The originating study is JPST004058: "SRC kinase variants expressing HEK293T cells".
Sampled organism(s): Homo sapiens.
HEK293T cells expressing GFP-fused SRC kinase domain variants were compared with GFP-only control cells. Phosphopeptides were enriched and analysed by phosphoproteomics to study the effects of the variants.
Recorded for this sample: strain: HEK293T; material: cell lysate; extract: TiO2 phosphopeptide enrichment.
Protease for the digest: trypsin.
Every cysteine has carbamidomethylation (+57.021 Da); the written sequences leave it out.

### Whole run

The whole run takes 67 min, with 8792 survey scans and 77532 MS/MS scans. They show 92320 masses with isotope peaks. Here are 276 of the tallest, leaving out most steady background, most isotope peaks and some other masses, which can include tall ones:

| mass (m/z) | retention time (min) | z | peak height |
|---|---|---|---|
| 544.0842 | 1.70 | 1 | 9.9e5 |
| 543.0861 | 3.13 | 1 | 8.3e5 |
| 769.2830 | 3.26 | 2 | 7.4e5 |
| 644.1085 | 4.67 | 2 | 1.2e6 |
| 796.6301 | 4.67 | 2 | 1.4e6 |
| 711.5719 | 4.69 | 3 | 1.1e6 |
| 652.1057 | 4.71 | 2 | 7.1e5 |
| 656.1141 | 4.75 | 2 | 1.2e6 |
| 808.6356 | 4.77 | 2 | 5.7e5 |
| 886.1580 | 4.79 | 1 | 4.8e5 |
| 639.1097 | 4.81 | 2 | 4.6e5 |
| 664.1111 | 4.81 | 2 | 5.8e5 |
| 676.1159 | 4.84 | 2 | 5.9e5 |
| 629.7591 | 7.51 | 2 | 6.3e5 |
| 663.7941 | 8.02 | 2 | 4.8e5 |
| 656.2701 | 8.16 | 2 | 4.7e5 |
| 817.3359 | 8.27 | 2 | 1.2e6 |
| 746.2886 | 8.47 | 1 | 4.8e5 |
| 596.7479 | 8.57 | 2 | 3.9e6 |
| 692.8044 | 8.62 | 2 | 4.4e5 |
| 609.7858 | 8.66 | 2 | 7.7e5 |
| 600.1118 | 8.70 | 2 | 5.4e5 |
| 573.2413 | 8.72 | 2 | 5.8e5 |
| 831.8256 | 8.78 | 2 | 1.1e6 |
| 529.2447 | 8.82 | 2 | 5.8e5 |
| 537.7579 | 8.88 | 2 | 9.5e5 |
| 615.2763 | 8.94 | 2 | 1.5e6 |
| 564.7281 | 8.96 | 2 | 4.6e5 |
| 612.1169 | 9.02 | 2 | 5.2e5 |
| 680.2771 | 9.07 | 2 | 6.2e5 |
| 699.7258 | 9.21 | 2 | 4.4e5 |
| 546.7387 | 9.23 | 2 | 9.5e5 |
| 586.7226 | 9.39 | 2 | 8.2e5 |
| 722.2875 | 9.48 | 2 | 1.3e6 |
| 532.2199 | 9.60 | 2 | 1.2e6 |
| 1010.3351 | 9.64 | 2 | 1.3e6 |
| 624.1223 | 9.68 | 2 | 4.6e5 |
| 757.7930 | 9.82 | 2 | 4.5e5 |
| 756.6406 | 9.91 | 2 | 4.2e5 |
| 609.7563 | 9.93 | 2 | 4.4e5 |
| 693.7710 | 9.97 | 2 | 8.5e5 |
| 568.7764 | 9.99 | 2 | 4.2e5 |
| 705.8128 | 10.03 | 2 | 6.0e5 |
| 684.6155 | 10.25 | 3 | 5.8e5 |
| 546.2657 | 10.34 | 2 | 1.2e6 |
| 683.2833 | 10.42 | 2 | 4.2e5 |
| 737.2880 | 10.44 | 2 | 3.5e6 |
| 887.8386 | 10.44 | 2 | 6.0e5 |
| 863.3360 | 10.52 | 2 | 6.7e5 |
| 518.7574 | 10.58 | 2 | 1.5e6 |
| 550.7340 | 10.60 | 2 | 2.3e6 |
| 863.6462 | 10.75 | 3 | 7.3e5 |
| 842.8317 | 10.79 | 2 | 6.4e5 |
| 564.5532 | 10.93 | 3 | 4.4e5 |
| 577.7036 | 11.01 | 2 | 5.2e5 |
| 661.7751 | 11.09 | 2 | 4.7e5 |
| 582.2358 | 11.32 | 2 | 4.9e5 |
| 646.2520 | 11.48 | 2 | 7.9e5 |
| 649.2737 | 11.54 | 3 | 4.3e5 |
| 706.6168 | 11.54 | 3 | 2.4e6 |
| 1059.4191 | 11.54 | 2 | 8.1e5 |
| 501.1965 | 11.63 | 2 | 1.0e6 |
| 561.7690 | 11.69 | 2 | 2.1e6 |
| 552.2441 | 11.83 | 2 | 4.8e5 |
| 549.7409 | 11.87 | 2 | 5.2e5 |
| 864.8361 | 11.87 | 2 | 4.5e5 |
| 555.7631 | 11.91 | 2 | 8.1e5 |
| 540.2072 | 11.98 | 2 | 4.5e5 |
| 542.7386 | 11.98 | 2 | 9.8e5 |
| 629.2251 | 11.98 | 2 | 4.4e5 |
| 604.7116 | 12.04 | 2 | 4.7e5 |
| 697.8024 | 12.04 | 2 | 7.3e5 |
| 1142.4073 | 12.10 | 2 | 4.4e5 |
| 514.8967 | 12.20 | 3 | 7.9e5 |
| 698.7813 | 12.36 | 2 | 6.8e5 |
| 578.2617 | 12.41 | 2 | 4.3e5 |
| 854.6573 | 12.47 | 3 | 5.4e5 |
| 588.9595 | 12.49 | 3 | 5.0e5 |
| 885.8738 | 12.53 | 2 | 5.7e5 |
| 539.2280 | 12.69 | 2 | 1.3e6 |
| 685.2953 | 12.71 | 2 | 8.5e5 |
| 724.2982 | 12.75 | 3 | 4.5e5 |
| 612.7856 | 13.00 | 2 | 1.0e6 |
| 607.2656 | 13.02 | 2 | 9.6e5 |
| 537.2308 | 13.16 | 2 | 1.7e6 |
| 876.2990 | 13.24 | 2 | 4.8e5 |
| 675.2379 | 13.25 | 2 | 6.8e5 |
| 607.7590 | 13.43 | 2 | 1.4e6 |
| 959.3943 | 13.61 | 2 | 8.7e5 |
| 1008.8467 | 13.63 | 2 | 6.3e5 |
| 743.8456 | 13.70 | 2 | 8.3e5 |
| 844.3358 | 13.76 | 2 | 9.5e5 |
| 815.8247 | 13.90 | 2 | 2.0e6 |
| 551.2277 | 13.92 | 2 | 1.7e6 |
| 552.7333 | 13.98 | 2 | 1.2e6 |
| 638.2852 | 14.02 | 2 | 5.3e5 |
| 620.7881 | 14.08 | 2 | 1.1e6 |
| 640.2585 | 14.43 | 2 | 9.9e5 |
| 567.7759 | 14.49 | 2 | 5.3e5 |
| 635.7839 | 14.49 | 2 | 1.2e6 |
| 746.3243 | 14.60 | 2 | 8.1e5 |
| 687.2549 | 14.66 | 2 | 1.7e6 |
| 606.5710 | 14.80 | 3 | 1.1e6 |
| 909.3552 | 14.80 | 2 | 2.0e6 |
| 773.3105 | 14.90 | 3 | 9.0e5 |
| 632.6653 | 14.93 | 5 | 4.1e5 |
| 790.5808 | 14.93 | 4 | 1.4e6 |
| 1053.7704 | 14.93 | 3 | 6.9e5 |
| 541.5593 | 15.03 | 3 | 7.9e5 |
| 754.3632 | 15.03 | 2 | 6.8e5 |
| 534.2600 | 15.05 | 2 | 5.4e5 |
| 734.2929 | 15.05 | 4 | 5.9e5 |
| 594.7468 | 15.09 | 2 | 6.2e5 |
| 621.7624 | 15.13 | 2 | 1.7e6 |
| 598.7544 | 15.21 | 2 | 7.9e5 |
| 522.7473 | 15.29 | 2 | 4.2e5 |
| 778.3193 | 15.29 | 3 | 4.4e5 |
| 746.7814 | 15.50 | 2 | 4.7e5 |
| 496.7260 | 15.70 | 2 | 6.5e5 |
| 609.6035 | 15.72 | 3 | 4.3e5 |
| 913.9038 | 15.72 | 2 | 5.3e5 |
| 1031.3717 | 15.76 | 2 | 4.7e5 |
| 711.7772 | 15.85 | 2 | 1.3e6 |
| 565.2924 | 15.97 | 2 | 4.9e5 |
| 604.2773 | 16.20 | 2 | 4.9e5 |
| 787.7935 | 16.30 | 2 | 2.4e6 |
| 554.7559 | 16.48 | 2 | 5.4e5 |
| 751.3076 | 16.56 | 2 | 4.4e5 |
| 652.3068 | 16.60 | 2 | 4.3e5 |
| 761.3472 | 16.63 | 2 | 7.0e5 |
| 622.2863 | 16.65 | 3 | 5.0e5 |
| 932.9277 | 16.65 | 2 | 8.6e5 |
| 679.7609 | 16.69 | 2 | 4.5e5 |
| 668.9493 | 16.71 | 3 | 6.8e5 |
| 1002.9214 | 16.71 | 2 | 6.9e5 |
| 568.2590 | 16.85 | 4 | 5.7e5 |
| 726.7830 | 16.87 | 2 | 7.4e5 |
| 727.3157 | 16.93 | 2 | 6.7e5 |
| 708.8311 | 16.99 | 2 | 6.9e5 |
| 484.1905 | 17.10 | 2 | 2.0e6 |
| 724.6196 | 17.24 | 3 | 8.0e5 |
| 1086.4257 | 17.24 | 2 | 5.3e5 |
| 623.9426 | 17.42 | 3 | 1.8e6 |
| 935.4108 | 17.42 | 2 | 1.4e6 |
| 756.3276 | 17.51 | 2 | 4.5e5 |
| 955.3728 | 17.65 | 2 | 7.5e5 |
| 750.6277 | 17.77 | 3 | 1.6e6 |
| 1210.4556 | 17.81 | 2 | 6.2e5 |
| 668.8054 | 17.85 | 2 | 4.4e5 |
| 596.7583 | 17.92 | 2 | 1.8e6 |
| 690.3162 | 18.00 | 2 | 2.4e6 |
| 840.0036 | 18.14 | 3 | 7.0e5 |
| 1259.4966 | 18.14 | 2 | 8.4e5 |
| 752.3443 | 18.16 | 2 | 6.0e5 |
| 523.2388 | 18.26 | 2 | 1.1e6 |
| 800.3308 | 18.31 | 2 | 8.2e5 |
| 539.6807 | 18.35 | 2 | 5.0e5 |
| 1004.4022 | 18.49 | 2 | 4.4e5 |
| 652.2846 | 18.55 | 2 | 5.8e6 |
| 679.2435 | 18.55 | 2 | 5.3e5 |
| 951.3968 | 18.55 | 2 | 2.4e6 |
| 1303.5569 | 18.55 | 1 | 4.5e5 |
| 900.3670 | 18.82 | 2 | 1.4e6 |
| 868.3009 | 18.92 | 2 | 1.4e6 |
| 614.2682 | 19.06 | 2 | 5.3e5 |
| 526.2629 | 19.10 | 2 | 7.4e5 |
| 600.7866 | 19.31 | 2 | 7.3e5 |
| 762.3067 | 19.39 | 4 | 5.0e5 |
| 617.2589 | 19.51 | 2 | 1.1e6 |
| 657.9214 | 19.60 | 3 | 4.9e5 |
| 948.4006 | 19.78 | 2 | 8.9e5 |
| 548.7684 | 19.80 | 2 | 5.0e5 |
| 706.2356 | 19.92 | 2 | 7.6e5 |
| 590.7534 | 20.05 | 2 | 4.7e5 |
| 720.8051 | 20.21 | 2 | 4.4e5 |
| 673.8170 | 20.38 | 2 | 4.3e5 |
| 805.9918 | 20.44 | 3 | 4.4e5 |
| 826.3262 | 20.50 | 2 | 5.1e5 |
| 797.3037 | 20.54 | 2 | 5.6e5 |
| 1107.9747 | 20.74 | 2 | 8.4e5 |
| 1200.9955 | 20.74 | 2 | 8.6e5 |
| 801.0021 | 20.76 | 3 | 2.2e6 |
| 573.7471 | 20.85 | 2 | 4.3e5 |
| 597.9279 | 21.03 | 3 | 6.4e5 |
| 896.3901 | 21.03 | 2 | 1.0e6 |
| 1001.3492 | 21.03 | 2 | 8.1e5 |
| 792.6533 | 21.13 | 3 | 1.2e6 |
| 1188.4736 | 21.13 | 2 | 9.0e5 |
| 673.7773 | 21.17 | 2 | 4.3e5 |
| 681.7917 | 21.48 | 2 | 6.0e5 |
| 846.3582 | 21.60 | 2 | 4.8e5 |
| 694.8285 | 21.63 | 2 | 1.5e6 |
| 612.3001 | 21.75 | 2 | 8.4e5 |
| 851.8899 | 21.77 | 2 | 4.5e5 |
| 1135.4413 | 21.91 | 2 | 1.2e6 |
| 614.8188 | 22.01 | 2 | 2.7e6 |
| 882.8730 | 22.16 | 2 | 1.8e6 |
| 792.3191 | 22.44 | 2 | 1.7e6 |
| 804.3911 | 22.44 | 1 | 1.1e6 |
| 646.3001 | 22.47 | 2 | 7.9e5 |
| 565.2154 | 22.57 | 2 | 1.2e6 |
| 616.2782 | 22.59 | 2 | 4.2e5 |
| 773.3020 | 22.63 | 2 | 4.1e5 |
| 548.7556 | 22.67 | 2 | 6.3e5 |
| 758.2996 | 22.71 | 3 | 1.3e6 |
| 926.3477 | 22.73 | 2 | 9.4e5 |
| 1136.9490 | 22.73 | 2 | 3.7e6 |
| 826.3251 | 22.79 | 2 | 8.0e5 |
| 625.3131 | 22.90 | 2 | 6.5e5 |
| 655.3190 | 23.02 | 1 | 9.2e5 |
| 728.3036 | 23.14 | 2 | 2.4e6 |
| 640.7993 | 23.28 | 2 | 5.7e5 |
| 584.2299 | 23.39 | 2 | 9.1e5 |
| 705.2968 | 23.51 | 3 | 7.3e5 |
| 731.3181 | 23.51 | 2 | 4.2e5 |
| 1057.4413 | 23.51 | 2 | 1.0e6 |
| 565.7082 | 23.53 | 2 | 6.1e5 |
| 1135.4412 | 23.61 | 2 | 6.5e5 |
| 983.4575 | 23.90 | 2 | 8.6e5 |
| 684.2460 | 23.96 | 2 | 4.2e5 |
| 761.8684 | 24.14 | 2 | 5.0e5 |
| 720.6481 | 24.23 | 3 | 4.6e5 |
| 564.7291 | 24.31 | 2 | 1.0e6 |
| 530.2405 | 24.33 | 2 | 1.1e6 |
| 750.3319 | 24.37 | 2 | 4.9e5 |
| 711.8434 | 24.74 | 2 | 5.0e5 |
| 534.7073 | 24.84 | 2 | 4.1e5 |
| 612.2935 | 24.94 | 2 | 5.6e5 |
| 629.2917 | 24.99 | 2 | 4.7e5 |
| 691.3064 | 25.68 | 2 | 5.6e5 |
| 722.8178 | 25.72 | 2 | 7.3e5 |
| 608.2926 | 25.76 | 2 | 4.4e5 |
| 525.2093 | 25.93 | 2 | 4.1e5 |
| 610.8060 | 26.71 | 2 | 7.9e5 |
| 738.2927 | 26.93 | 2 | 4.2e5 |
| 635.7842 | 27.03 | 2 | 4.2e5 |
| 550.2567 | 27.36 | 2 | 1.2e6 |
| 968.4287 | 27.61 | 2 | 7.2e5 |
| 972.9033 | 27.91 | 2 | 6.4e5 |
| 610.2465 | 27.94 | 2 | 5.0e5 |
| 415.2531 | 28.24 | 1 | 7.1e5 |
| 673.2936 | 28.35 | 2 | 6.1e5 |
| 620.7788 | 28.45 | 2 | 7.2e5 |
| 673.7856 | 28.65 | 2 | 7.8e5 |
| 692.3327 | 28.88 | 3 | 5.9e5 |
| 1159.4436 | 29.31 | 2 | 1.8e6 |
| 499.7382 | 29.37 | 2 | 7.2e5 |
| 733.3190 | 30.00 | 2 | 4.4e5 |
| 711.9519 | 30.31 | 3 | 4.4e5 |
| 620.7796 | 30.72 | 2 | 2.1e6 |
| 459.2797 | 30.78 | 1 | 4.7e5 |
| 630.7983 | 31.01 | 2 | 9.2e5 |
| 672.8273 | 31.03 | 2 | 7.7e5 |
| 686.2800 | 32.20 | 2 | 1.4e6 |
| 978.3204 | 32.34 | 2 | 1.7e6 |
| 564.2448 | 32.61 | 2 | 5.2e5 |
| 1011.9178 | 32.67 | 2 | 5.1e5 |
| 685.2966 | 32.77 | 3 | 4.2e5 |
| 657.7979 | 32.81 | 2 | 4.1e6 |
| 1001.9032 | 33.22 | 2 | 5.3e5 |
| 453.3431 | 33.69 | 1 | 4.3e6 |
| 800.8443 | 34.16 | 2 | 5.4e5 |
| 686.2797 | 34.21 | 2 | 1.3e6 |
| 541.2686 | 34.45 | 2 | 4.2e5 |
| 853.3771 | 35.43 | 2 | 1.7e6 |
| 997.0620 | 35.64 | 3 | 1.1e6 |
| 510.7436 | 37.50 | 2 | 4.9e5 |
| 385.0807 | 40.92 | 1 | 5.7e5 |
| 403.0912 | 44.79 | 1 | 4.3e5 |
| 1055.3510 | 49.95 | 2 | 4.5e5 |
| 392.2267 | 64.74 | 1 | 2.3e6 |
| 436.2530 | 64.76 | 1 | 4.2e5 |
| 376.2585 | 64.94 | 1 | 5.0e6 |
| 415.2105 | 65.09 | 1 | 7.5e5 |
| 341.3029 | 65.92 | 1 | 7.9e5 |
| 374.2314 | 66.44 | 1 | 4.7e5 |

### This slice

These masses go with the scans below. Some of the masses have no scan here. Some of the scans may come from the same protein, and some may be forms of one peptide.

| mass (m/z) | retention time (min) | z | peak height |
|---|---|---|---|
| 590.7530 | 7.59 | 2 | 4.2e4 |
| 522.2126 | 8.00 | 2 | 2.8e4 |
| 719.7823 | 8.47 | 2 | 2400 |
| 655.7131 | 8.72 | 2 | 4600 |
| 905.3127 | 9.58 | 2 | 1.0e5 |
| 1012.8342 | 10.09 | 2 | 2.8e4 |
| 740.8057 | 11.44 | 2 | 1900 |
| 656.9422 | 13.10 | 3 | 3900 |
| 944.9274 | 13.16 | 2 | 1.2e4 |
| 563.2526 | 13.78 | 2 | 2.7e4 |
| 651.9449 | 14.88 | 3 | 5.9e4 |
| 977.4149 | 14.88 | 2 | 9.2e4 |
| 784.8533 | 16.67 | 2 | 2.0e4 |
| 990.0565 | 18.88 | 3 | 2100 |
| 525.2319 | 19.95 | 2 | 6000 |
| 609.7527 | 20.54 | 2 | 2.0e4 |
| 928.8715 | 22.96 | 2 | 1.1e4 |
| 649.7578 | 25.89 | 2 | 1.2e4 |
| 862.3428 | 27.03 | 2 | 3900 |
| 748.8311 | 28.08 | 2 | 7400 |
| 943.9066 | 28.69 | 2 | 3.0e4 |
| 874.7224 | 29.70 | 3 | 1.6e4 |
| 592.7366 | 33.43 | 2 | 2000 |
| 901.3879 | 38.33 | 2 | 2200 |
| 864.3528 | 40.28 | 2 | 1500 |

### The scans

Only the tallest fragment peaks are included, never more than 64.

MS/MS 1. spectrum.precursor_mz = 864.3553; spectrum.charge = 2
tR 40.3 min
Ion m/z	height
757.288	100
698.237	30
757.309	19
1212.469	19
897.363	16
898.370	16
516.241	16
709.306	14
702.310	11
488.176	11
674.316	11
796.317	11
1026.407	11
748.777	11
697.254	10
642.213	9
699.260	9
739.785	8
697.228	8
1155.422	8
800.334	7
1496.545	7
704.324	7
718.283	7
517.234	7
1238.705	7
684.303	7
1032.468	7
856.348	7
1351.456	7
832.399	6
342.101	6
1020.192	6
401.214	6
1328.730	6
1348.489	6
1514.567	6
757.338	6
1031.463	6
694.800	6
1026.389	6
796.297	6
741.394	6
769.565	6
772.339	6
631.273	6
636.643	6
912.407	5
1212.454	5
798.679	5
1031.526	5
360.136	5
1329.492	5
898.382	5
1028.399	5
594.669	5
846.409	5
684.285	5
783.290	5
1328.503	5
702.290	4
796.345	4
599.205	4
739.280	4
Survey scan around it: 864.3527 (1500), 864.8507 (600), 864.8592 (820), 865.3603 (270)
Peptide matches:
- TIWDGEETVY[Phospho]CFK [0.99]
What each peak is:
y(4) 697.254
y(5) +V 796.317
y(6) +T 897.363
y(7) +E 1026.407
y(8) +E 1155.422
y(9) +G 1212.469
y(11) 2+ +WD 757.288
b(3) +TIW 401.214
b(4) +D 516.241
b(6) +GE 702.310
b(9) +ETV 1031.463
y(11)-NH3 1496.545
y(11)-NH3 2+ 748.777
b(6)-H2O 684.303
a(6) 674.316
internal-WDGE 488.176
y(6) 13C 898.370
b(9) 13C 1032.468

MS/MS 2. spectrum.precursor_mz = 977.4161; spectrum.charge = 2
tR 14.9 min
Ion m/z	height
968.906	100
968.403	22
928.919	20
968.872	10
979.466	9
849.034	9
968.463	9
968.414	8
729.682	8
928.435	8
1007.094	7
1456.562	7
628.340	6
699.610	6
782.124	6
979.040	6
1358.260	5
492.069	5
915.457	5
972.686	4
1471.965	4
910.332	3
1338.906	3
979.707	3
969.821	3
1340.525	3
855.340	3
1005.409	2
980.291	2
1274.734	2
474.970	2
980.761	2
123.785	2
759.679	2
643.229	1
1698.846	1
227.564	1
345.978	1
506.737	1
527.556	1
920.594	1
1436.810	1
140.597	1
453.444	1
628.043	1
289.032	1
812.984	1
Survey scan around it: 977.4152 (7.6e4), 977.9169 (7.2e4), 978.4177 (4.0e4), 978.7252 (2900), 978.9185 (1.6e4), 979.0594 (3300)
Peptide matches:
- QAREES[Phospho]EESEAEPVQR [0.85]
What each peak is:
y(5) 628.340
y(8) +SEA 915.457
y(11) +S[Phospho]EE 1340.525
b(7) 910.332
parent-H3PO4 2+ 928.435
parent-H2O 2+ 968.403
parent-NH3 2+ 968.906

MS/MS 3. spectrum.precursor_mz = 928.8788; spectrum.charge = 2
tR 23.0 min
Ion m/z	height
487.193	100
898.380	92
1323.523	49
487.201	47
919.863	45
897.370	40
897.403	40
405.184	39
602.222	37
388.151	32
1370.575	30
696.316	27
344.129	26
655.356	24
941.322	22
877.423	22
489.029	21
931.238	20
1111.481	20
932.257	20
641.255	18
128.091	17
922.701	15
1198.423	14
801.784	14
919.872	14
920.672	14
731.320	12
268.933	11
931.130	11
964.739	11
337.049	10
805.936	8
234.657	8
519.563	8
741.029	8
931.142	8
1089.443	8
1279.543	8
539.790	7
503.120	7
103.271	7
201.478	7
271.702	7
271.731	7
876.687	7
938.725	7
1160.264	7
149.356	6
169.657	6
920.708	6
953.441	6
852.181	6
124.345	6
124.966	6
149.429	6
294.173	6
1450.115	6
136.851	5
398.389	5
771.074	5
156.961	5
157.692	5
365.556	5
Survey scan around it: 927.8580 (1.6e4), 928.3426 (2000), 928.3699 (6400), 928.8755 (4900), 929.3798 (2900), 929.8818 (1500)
Peptide matches:
- FQEEMDTVM[Oxidation]KDPY[Phospho]K [0.60]
- FQEEM[Oxidation]DTVMKDPY[Phospho]K [0.30]
Too few site-determining ions to place the modification firmly.
What each peak is (first sequence):
y(3) +PY[Phospho]K 487.193
y(4) +D 602.222
y(10) 1323.523
b(3) +FQE 405.184
b(11) 1370.575
b(3)-NH3 388.151
parent-H2O 2+ 919.872

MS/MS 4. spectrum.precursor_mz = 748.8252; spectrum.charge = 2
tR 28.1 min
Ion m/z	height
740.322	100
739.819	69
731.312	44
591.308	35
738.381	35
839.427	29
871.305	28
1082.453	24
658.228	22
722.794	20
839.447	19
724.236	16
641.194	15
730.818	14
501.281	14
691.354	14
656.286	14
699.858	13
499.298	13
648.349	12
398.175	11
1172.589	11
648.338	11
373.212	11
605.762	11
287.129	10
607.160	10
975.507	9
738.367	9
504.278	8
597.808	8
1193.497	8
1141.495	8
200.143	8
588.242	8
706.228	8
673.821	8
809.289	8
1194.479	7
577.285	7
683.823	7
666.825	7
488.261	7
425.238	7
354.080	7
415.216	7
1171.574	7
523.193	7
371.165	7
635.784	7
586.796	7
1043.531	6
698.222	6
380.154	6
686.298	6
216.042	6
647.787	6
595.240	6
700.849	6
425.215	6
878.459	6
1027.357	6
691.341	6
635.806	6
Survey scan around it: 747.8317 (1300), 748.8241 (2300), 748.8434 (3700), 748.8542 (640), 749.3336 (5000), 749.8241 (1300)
Peptide matches:
- QGTQY[Phospho]TFSSIER [0.99]
What each peak is:
y(4) 504.278
y(5) +S 591.308
y(6) +F 738.381
y(7) +T 839.427
y(8) +Y[Phospho] 1082.453
y(9) 2+ +Q 605.762
y(10) 2+ +T 656.286
b(5) 658.228
b(10) 1193.497
b(5)-NH3 641.194
parent-H2O 2+ 739.819
parent-NH3 2+ 740.322
imm Y(ph) 216.042

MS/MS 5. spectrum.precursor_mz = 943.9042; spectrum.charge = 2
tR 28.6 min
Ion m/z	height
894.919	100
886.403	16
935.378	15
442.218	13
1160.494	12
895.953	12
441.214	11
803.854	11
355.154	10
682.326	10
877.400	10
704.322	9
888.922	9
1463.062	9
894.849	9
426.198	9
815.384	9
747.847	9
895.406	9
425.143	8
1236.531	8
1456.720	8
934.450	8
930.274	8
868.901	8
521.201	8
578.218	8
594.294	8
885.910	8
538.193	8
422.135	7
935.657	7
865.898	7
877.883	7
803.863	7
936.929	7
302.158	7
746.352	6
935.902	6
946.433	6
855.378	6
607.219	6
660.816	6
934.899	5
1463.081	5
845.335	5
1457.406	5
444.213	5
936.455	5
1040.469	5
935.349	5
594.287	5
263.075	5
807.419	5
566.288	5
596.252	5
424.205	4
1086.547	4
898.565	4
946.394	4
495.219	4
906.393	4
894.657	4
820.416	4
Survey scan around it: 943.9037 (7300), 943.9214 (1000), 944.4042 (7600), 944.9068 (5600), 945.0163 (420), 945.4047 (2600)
Peptide matches:
- S[Phospho]LDGASVNENHEIYMK [0.90]
What each peak is:
y(3) +YMK 441.214
y(6) +HEI 820.416
y(7) +N 934.450
y(11) 2+ 682.326
y(13) 2+ +GA 746.352
y(14) 2+ +D 803.863
y(9)-NH3 1160.494
b(2)-H2O 263.075
b(4)-H3PO4 355.154
b(5)-H3PO4 426.198
b(9)-H3PO4 855.378
b(9)-H2O 935.349
parent-H3PO4 2+ 894.919
parent-H2O 2+ 934.899
parent-NH3 2+ 935.378

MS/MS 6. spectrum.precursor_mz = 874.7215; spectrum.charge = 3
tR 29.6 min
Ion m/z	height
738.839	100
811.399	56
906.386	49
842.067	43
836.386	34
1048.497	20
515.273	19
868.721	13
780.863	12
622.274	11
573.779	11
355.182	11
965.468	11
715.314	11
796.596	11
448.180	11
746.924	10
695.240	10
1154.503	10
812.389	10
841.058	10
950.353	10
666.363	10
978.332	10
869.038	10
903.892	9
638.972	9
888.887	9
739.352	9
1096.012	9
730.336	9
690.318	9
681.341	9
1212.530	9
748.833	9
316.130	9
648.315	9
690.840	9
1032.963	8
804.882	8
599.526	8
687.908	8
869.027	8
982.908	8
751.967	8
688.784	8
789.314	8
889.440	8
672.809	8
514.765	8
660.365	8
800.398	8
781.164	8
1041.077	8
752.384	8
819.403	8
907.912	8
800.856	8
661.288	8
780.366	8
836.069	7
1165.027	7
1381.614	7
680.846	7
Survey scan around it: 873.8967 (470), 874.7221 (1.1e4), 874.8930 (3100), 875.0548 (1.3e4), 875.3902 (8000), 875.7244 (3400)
Peptide matches:
- KAPAGQEEPGT[Phospho]PPSS[Phospho]PLSAEQLDR [0.30]
- KAPAGQEEPGT[Phospho]PPSSPLS[Phospho]AEQLDR [0.20]
- KAPAGQEEPGT[Phospho]PPS[Phospho]SPLSAEQLDR [0.05]
Too few site-determining ions to place the modification firmly.
What each peak is (first sequence):
y(9) 2+ 514.765
y(12) 2+ +PSS[Phospho] 690.318
y(13) 2+ +P 738.839
y(16) 2+ +PGT[Phospho] 906.386
b(8) 811.399
b(10) +PG 965.468
b(12) 2+ +T[Phospho]P 622.274
y(7)-H2O 800.398
y(13)-NH3 2+ 730.336
y(14)-H3PO4 2+ 780.366
y(21)-H2O 2+ 1154.503
b(11)-H3PO4 1048.497
b(15)-H3PO4 2+ 748.833
b(15)-NH3 2+ 789.314
parent-H3PO4 3+ 842.067
parent-H2O 3+ 868.721
parent-NH3 3+ 869.038
y(14)-H3PO4 2+ 13C 780.863

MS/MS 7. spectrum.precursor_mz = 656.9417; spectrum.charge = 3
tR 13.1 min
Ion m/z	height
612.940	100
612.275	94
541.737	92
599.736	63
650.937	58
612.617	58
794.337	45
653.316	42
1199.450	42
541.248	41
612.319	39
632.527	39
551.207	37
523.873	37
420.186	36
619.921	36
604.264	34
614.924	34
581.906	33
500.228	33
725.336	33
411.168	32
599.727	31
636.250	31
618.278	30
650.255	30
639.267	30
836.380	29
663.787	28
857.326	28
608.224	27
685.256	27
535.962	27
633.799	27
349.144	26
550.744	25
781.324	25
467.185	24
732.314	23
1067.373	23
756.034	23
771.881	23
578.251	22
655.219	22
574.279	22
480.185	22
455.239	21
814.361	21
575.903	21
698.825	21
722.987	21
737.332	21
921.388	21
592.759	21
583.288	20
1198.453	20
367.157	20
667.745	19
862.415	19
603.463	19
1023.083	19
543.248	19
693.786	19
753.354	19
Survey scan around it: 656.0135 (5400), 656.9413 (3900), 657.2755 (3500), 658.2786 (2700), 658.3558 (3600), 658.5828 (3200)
Peptide matches:
- QPASAQSTPSTT[Phospho]PHSS[Phospho]PK [0.50]
- QPASAQSTPS[Phospho]TTPHSS[Phospho]PK [0.10]
- QPASAQSTPST[Phospho]TPHSS[Phospho]PK [0.10]
- QPASAQSTPSTT[Phospho]PHS[Phospho]SPK [0.10]
Too few site-determining ions to place the modification firmly.
What each peak is (first sequence):
y(3) +S[Phospho]PK 411.168
y(6) +PHS 732.314
y(9) 2+ +STT[Phospho] 551.207
y(10) +P 1198.453
y(10) 2+ 599.727
y(11) 2+ +T 650.255
y(12) 2+ +S 693.786
y(16) 3+ 581.906
b(6) 583.288
y(4)-H2O 480.185
y(10)-H3PO4 2+ 550.744
y(12)-NH3 2+ 685.256
b(4)-NH3 367.157
b(8)-H2O 753.354
b(16)-H3PO4 2+ 814.361
parent-H2O 3+ 650.937

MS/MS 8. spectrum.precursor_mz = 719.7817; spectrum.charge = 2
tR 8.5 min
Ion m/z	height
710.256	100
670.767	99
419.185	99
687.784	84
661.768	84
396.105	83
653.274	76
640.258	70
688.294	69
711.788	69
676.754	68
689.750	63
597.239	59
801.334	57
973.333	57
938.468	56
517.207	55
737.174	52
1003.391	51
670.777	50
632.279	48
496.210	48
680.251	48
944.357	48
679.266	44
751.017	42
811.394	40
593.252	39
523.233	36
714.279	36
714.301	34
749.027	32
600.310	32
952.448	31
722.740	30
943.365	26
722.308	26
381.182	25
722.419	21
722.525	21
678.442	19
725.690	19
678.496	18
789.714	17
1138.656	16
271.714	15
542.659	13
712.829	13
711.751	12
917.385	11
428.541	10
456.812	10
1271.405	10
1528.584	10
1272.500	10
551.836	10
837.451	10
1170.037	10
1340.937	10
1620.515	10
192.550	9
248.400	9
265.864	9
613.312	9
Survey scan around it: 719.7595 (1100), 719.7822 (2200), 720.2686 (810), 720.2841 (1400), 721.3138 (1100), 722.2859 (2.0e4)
Peptide matches:
- KEY[Phospho]NVNDDSM[Oxidation]K [0.90]
What each peak is:
y(3) +SM[Oxidation]K 381.182
y(4) +D 496.210
b(5) 714.279
b(7) +ND 943.365
parent-CH4SO 2+ 687.784

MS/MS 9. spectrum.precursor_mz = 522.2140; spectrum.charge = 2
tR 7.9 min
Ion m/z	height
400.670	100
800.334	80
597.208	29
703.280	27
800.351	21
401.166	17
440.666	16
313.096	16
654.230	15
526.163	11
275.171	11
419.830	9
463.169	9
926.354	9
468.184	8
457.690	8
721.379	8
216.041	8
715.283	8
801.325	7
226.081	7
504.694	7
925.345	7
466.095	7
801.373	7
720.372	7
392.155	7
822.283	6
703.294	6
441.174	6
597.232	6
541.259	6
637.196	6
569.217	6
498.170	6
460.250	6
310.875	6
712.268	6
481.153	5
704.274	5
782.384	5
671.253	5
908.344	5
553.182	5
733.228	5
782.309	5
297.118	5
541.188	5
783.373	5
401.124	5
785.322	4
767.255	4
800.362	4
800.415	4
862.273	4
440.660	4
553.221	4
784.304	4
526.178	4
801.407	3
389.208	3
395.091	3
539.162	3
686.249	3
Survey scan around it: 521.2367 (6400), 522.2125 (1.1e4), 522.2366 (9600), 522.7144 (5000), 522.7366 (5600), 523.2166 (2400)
Peptide matches:
- ENPY[Phospho]ANAGK [0.99]
What each peak is:
y(3) +AGK 275.171
y(5) +AN 460.250
y(6) +Y[Phospho] 703.280
y(7) +P 800.334
y(7) 2+ 400.670
y(8) 2+ +N 457.690
y(6)-NH3 686.249
y(7)-NH3 2+ 392.155
b(2)-H2O 226.081
b(5)-H2O 637.196
b(7)-H2O 822.283
internal-PY[Phospho]ANA 597.208
internal-PY[Phospho]ANAG 654.230
imm Y(ph) 216.041

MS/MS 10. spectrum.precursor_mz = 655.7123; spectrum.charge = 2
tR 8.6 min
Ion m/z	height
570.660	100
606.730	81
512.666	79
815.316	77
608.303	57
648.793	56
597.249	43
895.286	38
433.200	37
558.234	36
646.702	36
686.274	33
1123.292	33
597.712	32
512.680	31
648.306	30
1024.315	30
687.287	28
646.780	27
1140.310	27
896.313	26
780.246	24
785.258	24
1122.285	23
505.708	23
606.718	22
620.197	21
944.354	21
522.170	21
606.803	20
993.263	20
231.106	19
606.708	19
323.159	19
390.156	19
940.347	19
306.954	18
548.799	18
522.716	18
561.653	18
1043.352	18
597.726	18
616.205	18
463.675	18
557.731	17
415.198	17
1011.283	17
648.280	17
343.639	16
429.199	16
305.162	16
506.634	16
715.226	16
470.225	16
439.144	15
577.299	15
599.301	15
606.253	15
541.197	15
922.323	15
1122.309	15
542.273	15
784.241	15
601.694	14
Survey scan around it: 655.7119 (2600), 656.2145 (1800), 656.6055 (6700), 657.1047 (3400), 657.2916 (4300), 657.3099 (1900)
Peptide matches:
- AVEES[Phospho]S[Phospho]DEER [0.99]
What each peak is:
y(3) +EER 433.200
y(5) +S[Phospho]D 715.226
y(7) +ES[Phospho] 1011.283
y(8) +E 1140.310
y(8) 2+ 570.660
y(9) 2+ +V 620.197
b(4) 429.199
y(3)-H2O 415.198
y(6)-H3PO4 784.241
y(7)-H2O 993.263
y(8)-H2O 1122.309
y(8)-NH3 1123.292
y(8)-H2O 2+ 561.653
b(7)-H3PO4 780.246
parent-H3PO4 2+ 606.730
parent-H2O 2+ 646.702

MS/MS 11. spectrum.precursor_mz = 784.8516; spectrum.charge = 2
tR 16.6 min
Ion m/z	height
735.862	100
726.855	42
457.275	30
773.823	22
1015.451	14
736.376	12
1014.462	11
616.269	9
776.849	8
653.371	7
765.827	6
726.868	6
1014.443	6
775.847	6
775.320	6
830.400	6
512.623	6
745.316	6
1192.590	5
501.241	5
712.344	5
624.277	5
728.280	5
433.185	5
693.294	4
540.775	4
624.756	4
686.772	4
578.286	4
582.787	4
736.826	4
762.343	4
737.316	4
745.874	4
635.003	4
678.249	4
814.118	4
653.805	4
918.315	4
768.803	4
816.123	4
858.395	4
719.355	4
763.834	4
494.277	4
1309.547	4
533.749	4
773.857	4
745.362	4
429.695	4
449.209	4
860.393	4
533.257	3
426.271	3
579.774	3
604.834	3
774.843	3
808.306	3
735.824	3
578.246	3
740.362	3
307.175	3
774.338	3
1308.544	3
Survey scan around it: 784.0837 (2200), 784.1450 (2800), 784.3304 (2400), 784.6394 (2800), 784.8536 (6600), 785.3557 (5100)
Peptide matches:
- RSQEDEISS[Phospho]PVNK [0.90]
- RSQEDEIS[Phospho]SPVNK [0.05]
Too few site-determining ions to place the modification firmly.
What each peak is (first sequence):
y(4) 457.275
y(5) +S[Phospho] 624.277
b(4) 501.241
b(5) +D 616.269
b(6) +E 745.316
b(7) +I 858.395
b(7) 2+ 429.695
b(11) 1308.544
y(6)-H2O 693.294
b(6)-NH3 728.280
b(9)-H3PO4 1014.443
a(7) 830.400
parent-H3PO4 2+ 735.862
parent-H2O 2+ 775.847
b(11) 13C 1309.547

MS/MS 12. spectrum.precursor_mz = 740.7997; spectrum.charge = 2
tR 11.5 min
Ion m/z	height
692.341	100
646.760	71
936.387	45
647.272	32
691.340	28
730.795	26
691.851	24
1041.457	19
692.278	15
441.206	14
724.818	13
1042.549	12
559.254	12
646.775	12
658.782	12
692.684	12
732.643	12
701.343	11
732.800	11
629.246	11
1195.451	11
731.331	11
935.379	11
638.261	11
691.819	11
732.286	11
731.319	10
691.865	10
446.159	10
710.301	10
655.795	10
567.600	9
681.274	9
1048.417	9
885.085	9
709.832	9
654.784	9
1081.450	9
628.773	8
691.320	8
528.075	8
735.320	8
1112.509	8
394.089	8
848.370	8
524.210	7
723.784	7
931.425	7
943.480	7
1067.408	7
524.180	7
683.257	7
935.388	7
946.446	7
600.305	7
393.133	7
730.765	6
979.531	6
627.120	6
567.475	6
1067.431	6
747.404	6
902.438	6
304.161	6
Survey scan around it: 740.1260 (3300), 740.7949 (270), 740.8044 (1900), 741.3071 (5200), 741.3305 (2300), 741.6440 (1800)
Peptide matches:
- TSPEMSNSNNDER [0.90]
What each peak is:
y(2) +ER 304.161
y(5) +NND 647.272
y(8) +SNS 935.379
y(10) +EM 1195.451
y(11) 2+ +P 646.760
y(9)-H2O 1048.417
y(12)-H2O 2+ 681.274
parent-NH3 2+ 732.286

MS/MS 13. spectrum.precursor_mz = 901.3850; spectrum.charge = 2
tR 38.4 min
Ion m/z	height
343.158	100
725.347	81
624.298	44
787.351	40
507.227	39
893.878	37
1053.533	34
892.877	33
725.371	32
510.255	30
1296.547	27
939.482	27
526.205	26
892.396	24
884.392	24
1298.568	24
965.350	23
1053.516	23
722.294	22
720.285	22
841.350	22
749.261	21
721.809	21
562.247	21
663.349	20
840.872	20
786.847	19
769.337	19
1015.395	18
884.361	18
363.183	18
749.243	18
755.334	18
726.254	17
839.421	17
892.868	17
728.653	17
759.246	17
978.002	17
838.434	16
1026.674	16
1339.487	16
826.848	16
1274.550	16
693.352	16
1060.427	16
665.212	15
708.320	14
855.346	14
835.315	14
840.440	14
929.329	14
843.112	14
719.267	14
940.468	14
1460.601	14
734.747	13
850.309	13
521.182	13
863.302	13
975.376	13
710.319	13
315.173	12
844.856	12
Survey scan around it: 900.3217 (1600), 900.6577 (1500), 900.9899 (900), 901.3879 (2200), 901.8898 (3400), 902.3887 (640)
Peptide matches:
- NDLYY[Phospho]NTITNFSEK [0.98]
What each peak is:
y(3) +SEK 363.183
y(4) +F 510.255
y(5) +N 624.298
y(6) +T 725.347
y(7) +I 838.434
y(8) +T 939.482
y(9) +N 1053.516
y(10) +Y[Phospho] 1296.547
y(12) 2+ +LY 786.847
b(3) +NDL 343.158
b(5) +YY[Phospho] 749.261
b(6) +N 863.302
y(6)-NH3 708.320
y(11)-NH3 2+ 721.809
parent-H2O 2+ 892.396
parent-NH3 2+ 892.877

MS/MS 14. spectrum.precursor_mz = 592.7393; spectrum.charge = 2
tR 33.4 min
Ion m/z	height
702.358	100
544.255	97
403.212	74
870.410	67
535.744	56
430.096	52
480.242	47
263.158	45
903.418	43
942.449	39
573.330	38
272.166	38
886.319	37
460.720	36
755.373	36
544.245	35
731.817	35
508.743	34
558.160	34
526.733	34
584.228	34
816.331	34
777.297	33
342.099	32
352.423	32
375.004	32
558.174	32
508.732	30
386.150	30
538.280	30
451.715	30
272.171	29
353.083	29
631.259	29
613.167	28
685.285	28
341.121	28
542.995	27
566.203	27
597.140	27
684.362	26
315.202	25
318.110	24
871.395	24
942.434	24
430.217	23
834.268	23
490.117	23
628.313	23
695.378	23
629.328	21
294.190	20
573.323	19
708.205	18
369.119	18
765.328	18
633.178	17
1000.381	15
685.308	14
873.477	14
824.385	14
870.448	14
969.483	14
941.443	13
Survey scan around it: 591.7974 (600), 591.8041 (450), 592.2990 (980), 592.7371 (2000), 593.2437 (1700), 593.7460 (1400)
Peptide matches:
- Y[Phospho]ADGAFADFK [0.90]
What each peak is:
y(4) 480.242
y(7) +GAF 755.373
y(8) +D 870.410
y(9) +A 941.443
b(3) +Y[Phospho]AD 430.096
b(5) +GA 558.160
parent-NH3 2+ 584.228

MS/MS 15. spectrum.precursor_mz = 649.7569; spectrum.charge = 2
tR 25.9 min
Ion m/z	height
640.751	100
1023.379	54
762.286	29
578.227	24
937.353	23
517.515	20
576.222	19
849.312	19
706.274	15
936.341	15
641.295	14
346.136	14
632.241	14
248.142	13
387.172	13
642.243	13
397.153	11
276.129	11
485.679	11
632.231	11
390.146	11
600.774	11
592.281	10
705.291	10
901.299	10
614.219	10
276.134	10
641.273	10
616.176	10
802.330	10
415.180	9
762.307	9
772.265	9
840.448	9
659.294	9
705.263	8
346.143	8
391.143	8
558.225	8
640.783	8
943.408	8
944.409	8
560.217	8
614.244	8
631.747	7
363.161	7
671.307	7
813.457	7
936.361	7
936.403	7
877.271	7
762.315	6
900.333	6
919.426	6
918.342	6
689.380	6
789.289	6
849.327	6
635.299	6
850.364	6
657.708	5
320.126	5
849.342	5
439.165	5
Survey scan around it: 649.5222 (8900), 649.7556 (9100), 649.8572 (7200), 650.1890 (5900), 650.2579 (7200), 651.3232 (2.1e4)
Peptide matches:
- QFSSSGEWY[Phospho]K [0.99]
What each peak is:
y(2) +Y[Phospho]K 390.146
y(3) +W 576.222
y(4) +E 705.263
y(5) +G 762.286
y(6) +S 849.312
y(7) +S 936.341
y(8) +S 1023.379
b(2) +QF 276.134
b(3) +S 363.161
y(7)-H2O 918.342
b(3)-NH3 346.143
b(7)-H2O 705.291
b(7)-NH3 706.274
a(2) 248.142
parent-H3PO4 2+ 600.774
parent-H2O 2+ 640.751
internal-GEWY[Phospho] 616.176

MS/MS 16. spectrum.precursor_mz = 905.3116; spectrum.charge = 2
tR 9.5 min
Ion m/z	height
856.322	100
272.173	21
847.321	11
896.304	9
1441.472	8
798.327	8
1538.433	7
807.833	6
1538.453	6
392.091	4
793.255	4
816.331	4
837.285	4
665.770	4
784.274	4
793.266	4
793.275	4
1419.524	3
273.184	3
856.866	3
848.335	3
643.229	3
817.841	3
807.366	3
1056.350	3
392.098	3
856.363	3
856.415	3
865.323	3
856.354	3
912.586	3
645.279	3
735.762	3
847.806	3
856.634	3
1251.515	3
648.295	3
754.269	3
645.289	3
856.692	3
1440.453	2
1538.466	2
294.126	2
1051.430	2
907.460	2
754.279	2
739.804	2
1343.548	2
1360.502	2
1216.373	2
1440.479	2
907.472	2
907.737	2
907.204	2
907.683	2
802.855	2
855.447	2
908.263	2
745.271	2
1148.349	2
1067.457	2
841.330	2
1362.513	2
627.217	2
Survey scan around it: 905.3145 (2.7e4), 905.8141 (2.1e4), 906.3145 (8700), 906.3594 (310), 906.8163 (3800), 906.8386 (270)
Peptide matches:
- HSS[Phospho]PHQS[Phospho]EDEEDPR [0.85]
What each peak is:
y(2) +PR 272.173
y(5) +EED 645.279
y(8) +S[Phospho]ED 1056.350
y(12) 2+ 793.266
b(3) +HSS[Phospho] 392.098
b(6) +PHQ 754.269
b(12) 1538.453
b(12)-H3PO4 1440.479
parent-H3PO4 2+ 856.322
parent-H2O 2+ 896.304

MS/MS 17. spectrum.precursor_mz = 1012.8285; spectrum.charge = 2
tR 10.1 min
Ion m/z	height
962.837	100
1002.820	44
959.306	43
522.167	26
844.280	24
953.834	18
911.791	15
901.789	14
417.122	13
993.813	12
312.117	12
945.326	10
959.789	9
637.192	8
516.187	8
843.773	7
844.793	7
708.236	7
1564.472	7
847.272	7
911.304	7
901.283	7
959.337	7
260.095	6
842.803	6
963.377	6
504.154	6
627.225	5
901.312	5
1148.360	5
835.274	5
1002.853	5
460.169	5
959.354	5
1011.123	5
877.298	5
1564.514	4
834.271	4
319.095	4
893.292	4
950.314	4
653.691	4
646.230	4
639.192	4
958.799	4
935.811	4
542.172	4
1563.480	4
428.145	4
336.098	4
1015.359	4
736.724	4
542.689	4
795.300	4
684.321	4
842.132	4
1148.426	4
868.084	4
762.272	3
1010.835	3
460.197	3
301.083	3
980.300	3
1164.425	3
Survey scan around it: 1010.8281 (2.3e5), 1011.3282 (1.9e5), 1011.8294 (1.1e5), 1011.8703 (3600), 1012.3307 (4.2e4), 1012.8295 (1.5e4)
Peptide matches:
- GNFCCEWCSY[Phospho]QT[Phospho]PR [0.45]
- GNFCCEWCS[Phospho]YQT[Phospho]PR [0.10]
- GNFCCEWCS[Phospho]Y[Phospho]QTPR [0.05]
Too few site-determining ions to place the modification firmly.
What each peak is (first sequence):
y(6) 911.304
b(5) 639.192
y(6)-H2O 893.292

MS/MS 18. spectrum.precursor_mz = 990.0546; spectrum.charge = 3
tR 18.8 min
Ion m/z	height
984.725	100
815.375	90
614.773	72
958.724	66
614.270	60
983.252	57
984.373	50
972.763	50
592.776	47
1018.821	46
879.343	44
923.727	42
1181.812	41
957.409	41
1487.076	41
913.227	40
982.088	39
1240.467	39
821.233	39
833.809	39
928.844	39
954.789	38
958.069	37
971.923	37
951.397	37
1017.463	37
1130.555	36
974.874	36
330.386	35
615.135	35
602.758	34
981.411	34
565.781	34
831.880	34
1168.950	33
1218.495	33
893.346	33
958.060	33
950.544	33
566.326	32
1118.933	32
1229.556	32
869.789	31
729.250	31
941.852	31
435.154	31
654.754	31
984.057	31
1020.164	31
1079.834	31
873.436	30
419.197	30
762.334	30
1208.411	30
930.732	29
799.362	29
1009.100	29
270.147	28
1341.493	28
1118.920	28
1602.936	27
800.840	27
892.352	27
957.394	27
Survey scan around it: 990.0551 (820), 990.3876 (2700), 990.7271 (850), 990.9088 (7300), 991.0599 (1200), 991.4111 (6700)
Peptide matches:
- SSLSNNECGSLDKTSPEM[Oxidation]SNS[Phospho]NNDER [0.25]
- SSLSNNECGSLDKTS[Phospho]PEM[Oxidation]SNSNNDER [0.15]
- SSLSNNECGSLDKTSPEM[Oxidation]S[Phospho]NSNNDER [0.15]
Too few site-determining ions to place the modification firmly.
What each peak is (first sequence):
y(3) +DER 419.197
y(19) 2+ 1118.933
y(21) 2+ +NE 1240.467
b(8) 892.352
y(12)-H2O 2+ 729.250
b(3)-H2O 270.147
parent-H3PO4 3+ 957.394
parent-H2O 3+ 984.057
parent-NH3 3+ 984.373

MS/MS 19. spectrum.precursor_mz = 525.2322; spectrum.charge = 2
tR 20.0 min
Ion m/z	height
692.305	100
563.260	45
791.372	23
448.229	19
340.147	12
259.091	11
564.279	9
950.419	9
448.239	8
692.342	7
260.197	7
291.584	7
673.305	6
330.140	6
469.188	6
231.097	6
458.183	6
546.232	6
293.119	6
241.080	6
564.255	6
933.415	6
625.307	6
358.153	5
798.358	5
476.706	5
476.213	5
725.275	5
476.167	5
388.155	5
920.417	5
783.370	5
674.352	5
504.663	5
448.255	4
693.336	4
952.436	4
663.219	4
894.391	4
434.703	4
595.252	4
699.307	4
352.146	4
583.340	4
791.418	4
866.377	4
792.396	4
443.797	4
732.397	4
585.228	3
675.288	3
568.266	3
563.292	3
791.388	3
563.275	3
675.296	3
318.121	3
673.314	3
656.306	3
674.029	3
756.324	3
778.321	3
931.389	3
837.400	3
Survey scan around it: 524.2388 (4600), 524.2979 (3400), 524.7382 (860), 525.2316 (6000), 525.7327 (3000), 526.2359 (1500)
Peptide matches:
- EEVEDLCR [0.99]
What each peak is:
y(3) +LCR 448.229
y(4) +D 563.260
y(5) +E 692.305
y(6) +V 791.372
y(7) +E 920.417
b(2) +EE 259.091
y(2)-NH3 318.121
y(4)-NH3 546.232
y(5)-NH3 675.288
b(2)-H2O 241.080
b(3)-H2O 340.147
b(4)-H2O 469.188
a(2) 231.097

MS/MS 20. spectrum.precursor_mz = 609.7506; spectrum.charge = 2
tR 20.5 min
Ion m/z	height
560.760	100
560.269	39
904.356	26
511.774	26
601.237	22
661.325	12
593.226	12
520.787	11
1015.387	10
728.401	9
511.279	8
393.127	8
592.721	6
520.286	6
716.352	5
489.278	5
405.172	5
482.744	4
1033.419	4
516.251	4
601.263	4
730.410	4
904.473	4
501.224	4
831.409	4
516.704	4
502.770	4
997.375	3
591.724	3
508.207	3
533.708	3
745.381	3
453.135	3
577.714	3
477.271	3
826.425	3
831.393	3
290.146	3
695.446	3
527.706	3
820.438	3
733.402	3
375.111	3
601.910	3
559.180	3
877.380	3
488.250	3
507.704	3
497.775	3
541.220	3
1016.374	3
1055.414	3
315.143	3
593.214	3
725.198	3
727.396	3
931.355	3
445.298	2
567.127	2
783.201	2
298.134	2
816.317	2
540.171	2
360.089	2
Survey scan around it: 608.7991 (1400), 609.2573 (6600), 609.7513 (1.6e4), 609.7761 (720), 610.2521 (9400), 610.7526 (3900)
Peptide matches:
- WQY[Phospho]GDSAVGR [0.90]
What each peak is:
y(5) 489.278
y(7) +GD 661.325
y(8) +Y[Phospho] 904.356
y(9) 2+ +Q 516.704
b(2) +WQ 315.143
y(9)-NH3 1015.387
y(9)-H2O 2+ 507.704
parent-H3PO4 2+ 560.760
parent-NH3 2+ 601.237
y(9)-H2O 2+ 13C 508.207

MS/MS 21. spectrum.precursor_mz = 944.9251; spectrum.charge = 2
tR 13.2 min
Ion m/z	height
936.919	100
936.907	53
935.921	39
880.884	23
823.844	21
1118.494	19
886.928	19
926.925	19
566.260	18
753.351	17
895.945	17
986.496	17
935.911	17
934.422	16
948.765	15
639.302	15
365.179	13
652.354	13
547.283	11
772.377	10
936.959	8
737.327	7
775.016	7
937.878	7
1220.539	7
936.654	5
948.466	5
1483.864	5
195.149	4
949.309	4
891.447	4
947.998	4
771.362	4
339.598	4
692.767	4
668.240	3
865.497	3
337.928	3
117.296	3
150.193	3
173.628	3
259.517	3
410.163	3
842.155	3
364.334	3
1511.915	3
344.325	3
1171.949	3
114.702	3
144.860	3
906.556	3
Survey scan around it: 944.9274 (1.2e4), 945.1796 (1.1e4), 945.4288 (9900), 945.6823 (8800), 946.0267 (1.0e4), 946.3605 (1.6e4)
Peptide matches:
- QPASAQSTPSTTPHSS[Phospho]PK [0.25]
- QPASAQSTPSTTPHS[Phospho]SPK [0.15]
- QPASAQSTPSTT[Phospho]PHSSPK [0.10]
Too few site-determining ions to place the modification firmly.
What each peak is (first sequence):
y(10) 1118.494
y(17) 2+ 880.884
b(8) 771.362
y(16)-NH3 2+ 823.844
b(6)-NH3 566.260
b(8)-H2O 753.351
parent-H3PO4 2+ 895.945
parent-H2O 2+ 935.921

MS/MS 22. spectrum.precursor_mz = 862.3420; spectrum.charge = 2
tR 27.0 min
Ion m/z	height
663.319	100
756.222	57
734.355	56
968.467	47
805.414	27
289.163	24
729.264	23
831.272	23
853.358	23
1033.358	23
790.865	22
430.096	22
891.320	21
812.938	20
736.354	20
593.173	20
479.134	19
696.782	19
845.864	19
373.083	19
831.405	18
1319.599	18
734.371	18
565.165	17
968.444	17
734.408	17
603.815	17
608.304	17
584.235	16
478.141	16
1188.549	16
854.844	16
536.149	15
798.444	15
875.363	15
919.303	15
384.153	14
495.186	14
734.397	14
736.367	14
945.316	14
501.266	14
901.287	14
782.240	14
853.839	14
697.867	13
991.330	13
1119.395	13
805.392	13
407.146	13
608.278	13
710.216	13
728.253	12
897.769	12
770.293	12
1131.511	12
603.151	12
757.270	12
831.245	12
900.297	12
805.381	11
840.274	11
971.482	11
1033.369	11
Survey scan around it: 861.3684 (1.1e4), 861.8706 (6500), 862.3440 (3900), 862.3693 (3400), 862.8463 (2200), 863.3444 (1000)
Peptide matches:
- YY[Phospho]EGYYAAGPGYGGR [0.50]
- Y[Phospho]YEGYYAAGPGYGGR [0.45]
Too few site-determining ions to place the modification firmly.
What each peak is (first sequence):
y(3) +GGR 289.163
y(7) 663.319
y(8) +A 734.355
y(9) +A 805.392
y(10) +Y 968.467
y(11) +Y 1131.511
y(12) +G 1188.549
b(3) +YY[Phospho]E 536.149
b(4) +G 593.173
b(5) +Y 756.222
b(6) +Y 919.303
b(6)-H2O 901.287
parent-NH3 2+ 853.839

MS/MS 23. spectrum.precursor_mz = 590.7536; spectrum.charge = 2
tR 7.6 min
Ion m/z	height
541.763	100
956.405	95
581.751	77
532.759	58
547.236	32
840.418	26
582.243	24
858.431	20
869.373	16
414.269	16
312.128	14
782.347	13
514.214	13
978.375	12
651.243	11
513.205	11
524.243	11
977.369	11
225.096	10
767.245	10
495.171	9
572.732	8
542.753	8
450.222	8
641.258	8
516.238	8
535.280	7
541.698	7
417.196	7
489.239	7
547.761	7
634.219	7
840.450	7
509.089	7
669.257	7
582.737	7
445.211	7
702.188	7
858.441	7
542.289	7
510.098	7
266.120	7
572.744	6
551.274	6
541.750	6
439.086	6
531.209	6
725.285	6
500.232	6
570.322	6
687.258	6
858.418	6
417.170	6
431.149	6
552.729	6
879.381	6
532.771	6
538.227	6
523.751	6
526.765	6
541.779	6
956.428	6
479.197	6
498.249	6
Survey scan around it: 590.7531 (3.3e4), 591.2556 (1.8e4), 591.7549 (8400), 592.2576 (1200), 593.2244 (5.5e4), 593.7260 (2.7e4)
Peptide matches:
- SHSSNSS[Phospho]PIGK [0.75]
- SHSSNS[Phospho]SPIGK [0.25]
Too few site-determining ions to place the modification firmly.
What each peak is (first sequence):
y(4) 414.269
y(7) +NSS[Phospho] 782.347
y(8) +S 869.373
y(9) +S 956.405
y(10) 2+ +H 547.236
b(2) +SH 225.096
b(3) +S 312.128
b(5) +SN 513.205
b(9) 977.369
y(6)-H3PO4 570.322
y(9)-H3PO4 858.431
y(10)-H3PO4 2+ 498.249
y(10)-H2O 2+ 538.227
b(7)-H3PO4 669.257
b(9)-H3PO4 879.381
parent-H3PO4 2+ 541.763
parent-H2O 2+ 581.751
parent-NH3 2+ 582.243
b(9) 13C 978.375

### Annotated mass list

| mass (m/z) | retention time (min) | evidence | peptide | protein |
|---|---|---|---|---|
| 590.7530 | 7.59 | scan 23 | SHSSNSS[Phospho]PIGK (site uncertain) | RIF1 |
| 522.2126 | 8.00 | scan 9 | ENPY[Phospho]ANAGK | SLU7 |
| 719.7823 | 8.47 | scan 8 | KEY[Phospho]NVNDDSM[Oxidation]K | HLTF |
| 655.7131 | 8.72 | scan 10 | AVEES[Phospho]S[Phospho]DEER | HIRIP3 |
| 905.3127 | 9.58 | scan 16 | HSS[Phospho]PHQS[Phospho]EDEEDPR | GYS1 |
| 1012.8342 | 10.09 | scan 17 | GNFCCEWCSY[Phospho]QT[Phospho]PR (only a guess) | ZNF462, if the peptide is right |
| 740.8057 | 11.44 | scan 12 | TSPEMSNSNNDER | RIF1 |
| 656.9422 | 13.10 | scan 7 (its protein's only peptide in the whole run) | QPASAQSTPSTT[Phospho]PHSS[Phospho]PK (uncertain) | KIAA1191, if the peptide is right (rests on one peptide) |
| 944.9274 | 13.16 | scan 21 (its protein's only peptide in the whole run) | QPASAQSTPSTTPHSS[Phospho]PK (only a guess) | KIAA1191, if the peptide is right (rests on one peptide) |
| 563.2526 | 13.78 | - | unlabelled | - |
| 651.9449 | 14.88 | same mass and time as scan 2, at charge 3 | QAREES[Phospho]EESEAEPVQR | HIRIP3 |
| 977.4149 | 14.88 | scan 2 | QAREES[Phospho]EESEAEPVQR | HIRIP3 |
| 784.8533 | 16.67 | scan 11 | RSQEDEISS[Phospho]PVNK (site uncertain) | RIF1 |
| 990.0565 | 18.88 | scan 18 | SSLSNNECGSLDKTSPEM[Oxidation]SNS[Phospho]NNDER (only a guess) | RIF1, if the peptide is right |
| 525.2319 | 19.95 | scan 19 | EEVEDLCR | ALDH18A1 |
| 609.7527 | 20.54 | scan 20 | WQY[Phospho]GDSAVGR | XIAP |
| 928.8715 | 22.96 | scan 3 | FQEEMDTVM[Oxidation]KDPY[Phospho]K (site uncertain) | GNL2 |
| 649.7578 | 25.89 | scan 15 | QFSSSGEWY[Phospho]K | SLU7 |
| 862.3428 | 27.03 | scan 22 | YY[Phospho]EGYYAAGPGYGGR (site uncertain) | LPP |
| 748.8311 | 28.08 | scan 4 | QGTQY[Phospho]TFSSIER | SSRP1 |
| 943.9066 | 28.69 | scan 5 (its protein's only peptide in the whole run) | S[Phospho]LDGASVNENHEIYMK | EPB41L3 (or a close relative) (rests on one peptide) |
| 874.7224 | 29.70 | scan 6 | KAPAGQEEPGT[Phospho]PPSS[Phospho]PLSAEQLDR (only a guess) | UNG, if the peptide is right |
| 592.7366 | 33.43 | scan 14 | Y[Phospho]ADGAFADFK | ZNF462 |
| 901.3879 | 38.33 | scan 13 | NDLYY[Phospho]NTITNFSEK | HLTF |
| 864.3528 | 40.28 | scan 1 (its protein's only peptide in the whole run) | TIWDGEETVY[Phospho]CFK | SIX5 (or a close relative) (rests on one peptide) |

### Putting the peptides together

- Scans 2 and 10: 2 peptides of HIRA-interacting protein 3 (HIRIP3, Q9BW71). These scans cover residues 138-147 and 191-206 of its 556 residues.
- Scans 8 and 13: 2 peptides of Helicase-like transcription factor (HLTF, Q14527). These scans cover residues 268-281 and 330-340 of its 1009 residues.
- Scans 9 and 15: 2 peptides of Pre-mRNA-splicing factor SLU7 (SLU7, O95391). These scans cover residues 94-103 and 294-302 of its 586 residues.
- Scans 11, 12 and 23: 3 peptides of Telomere-associated protein RIF1 (RIF1, Q5UIP0). These scans cover residues 1161-1173, 2188-2200 and 2228-2238 of its 2472 residues. Scan 18 may belong here too.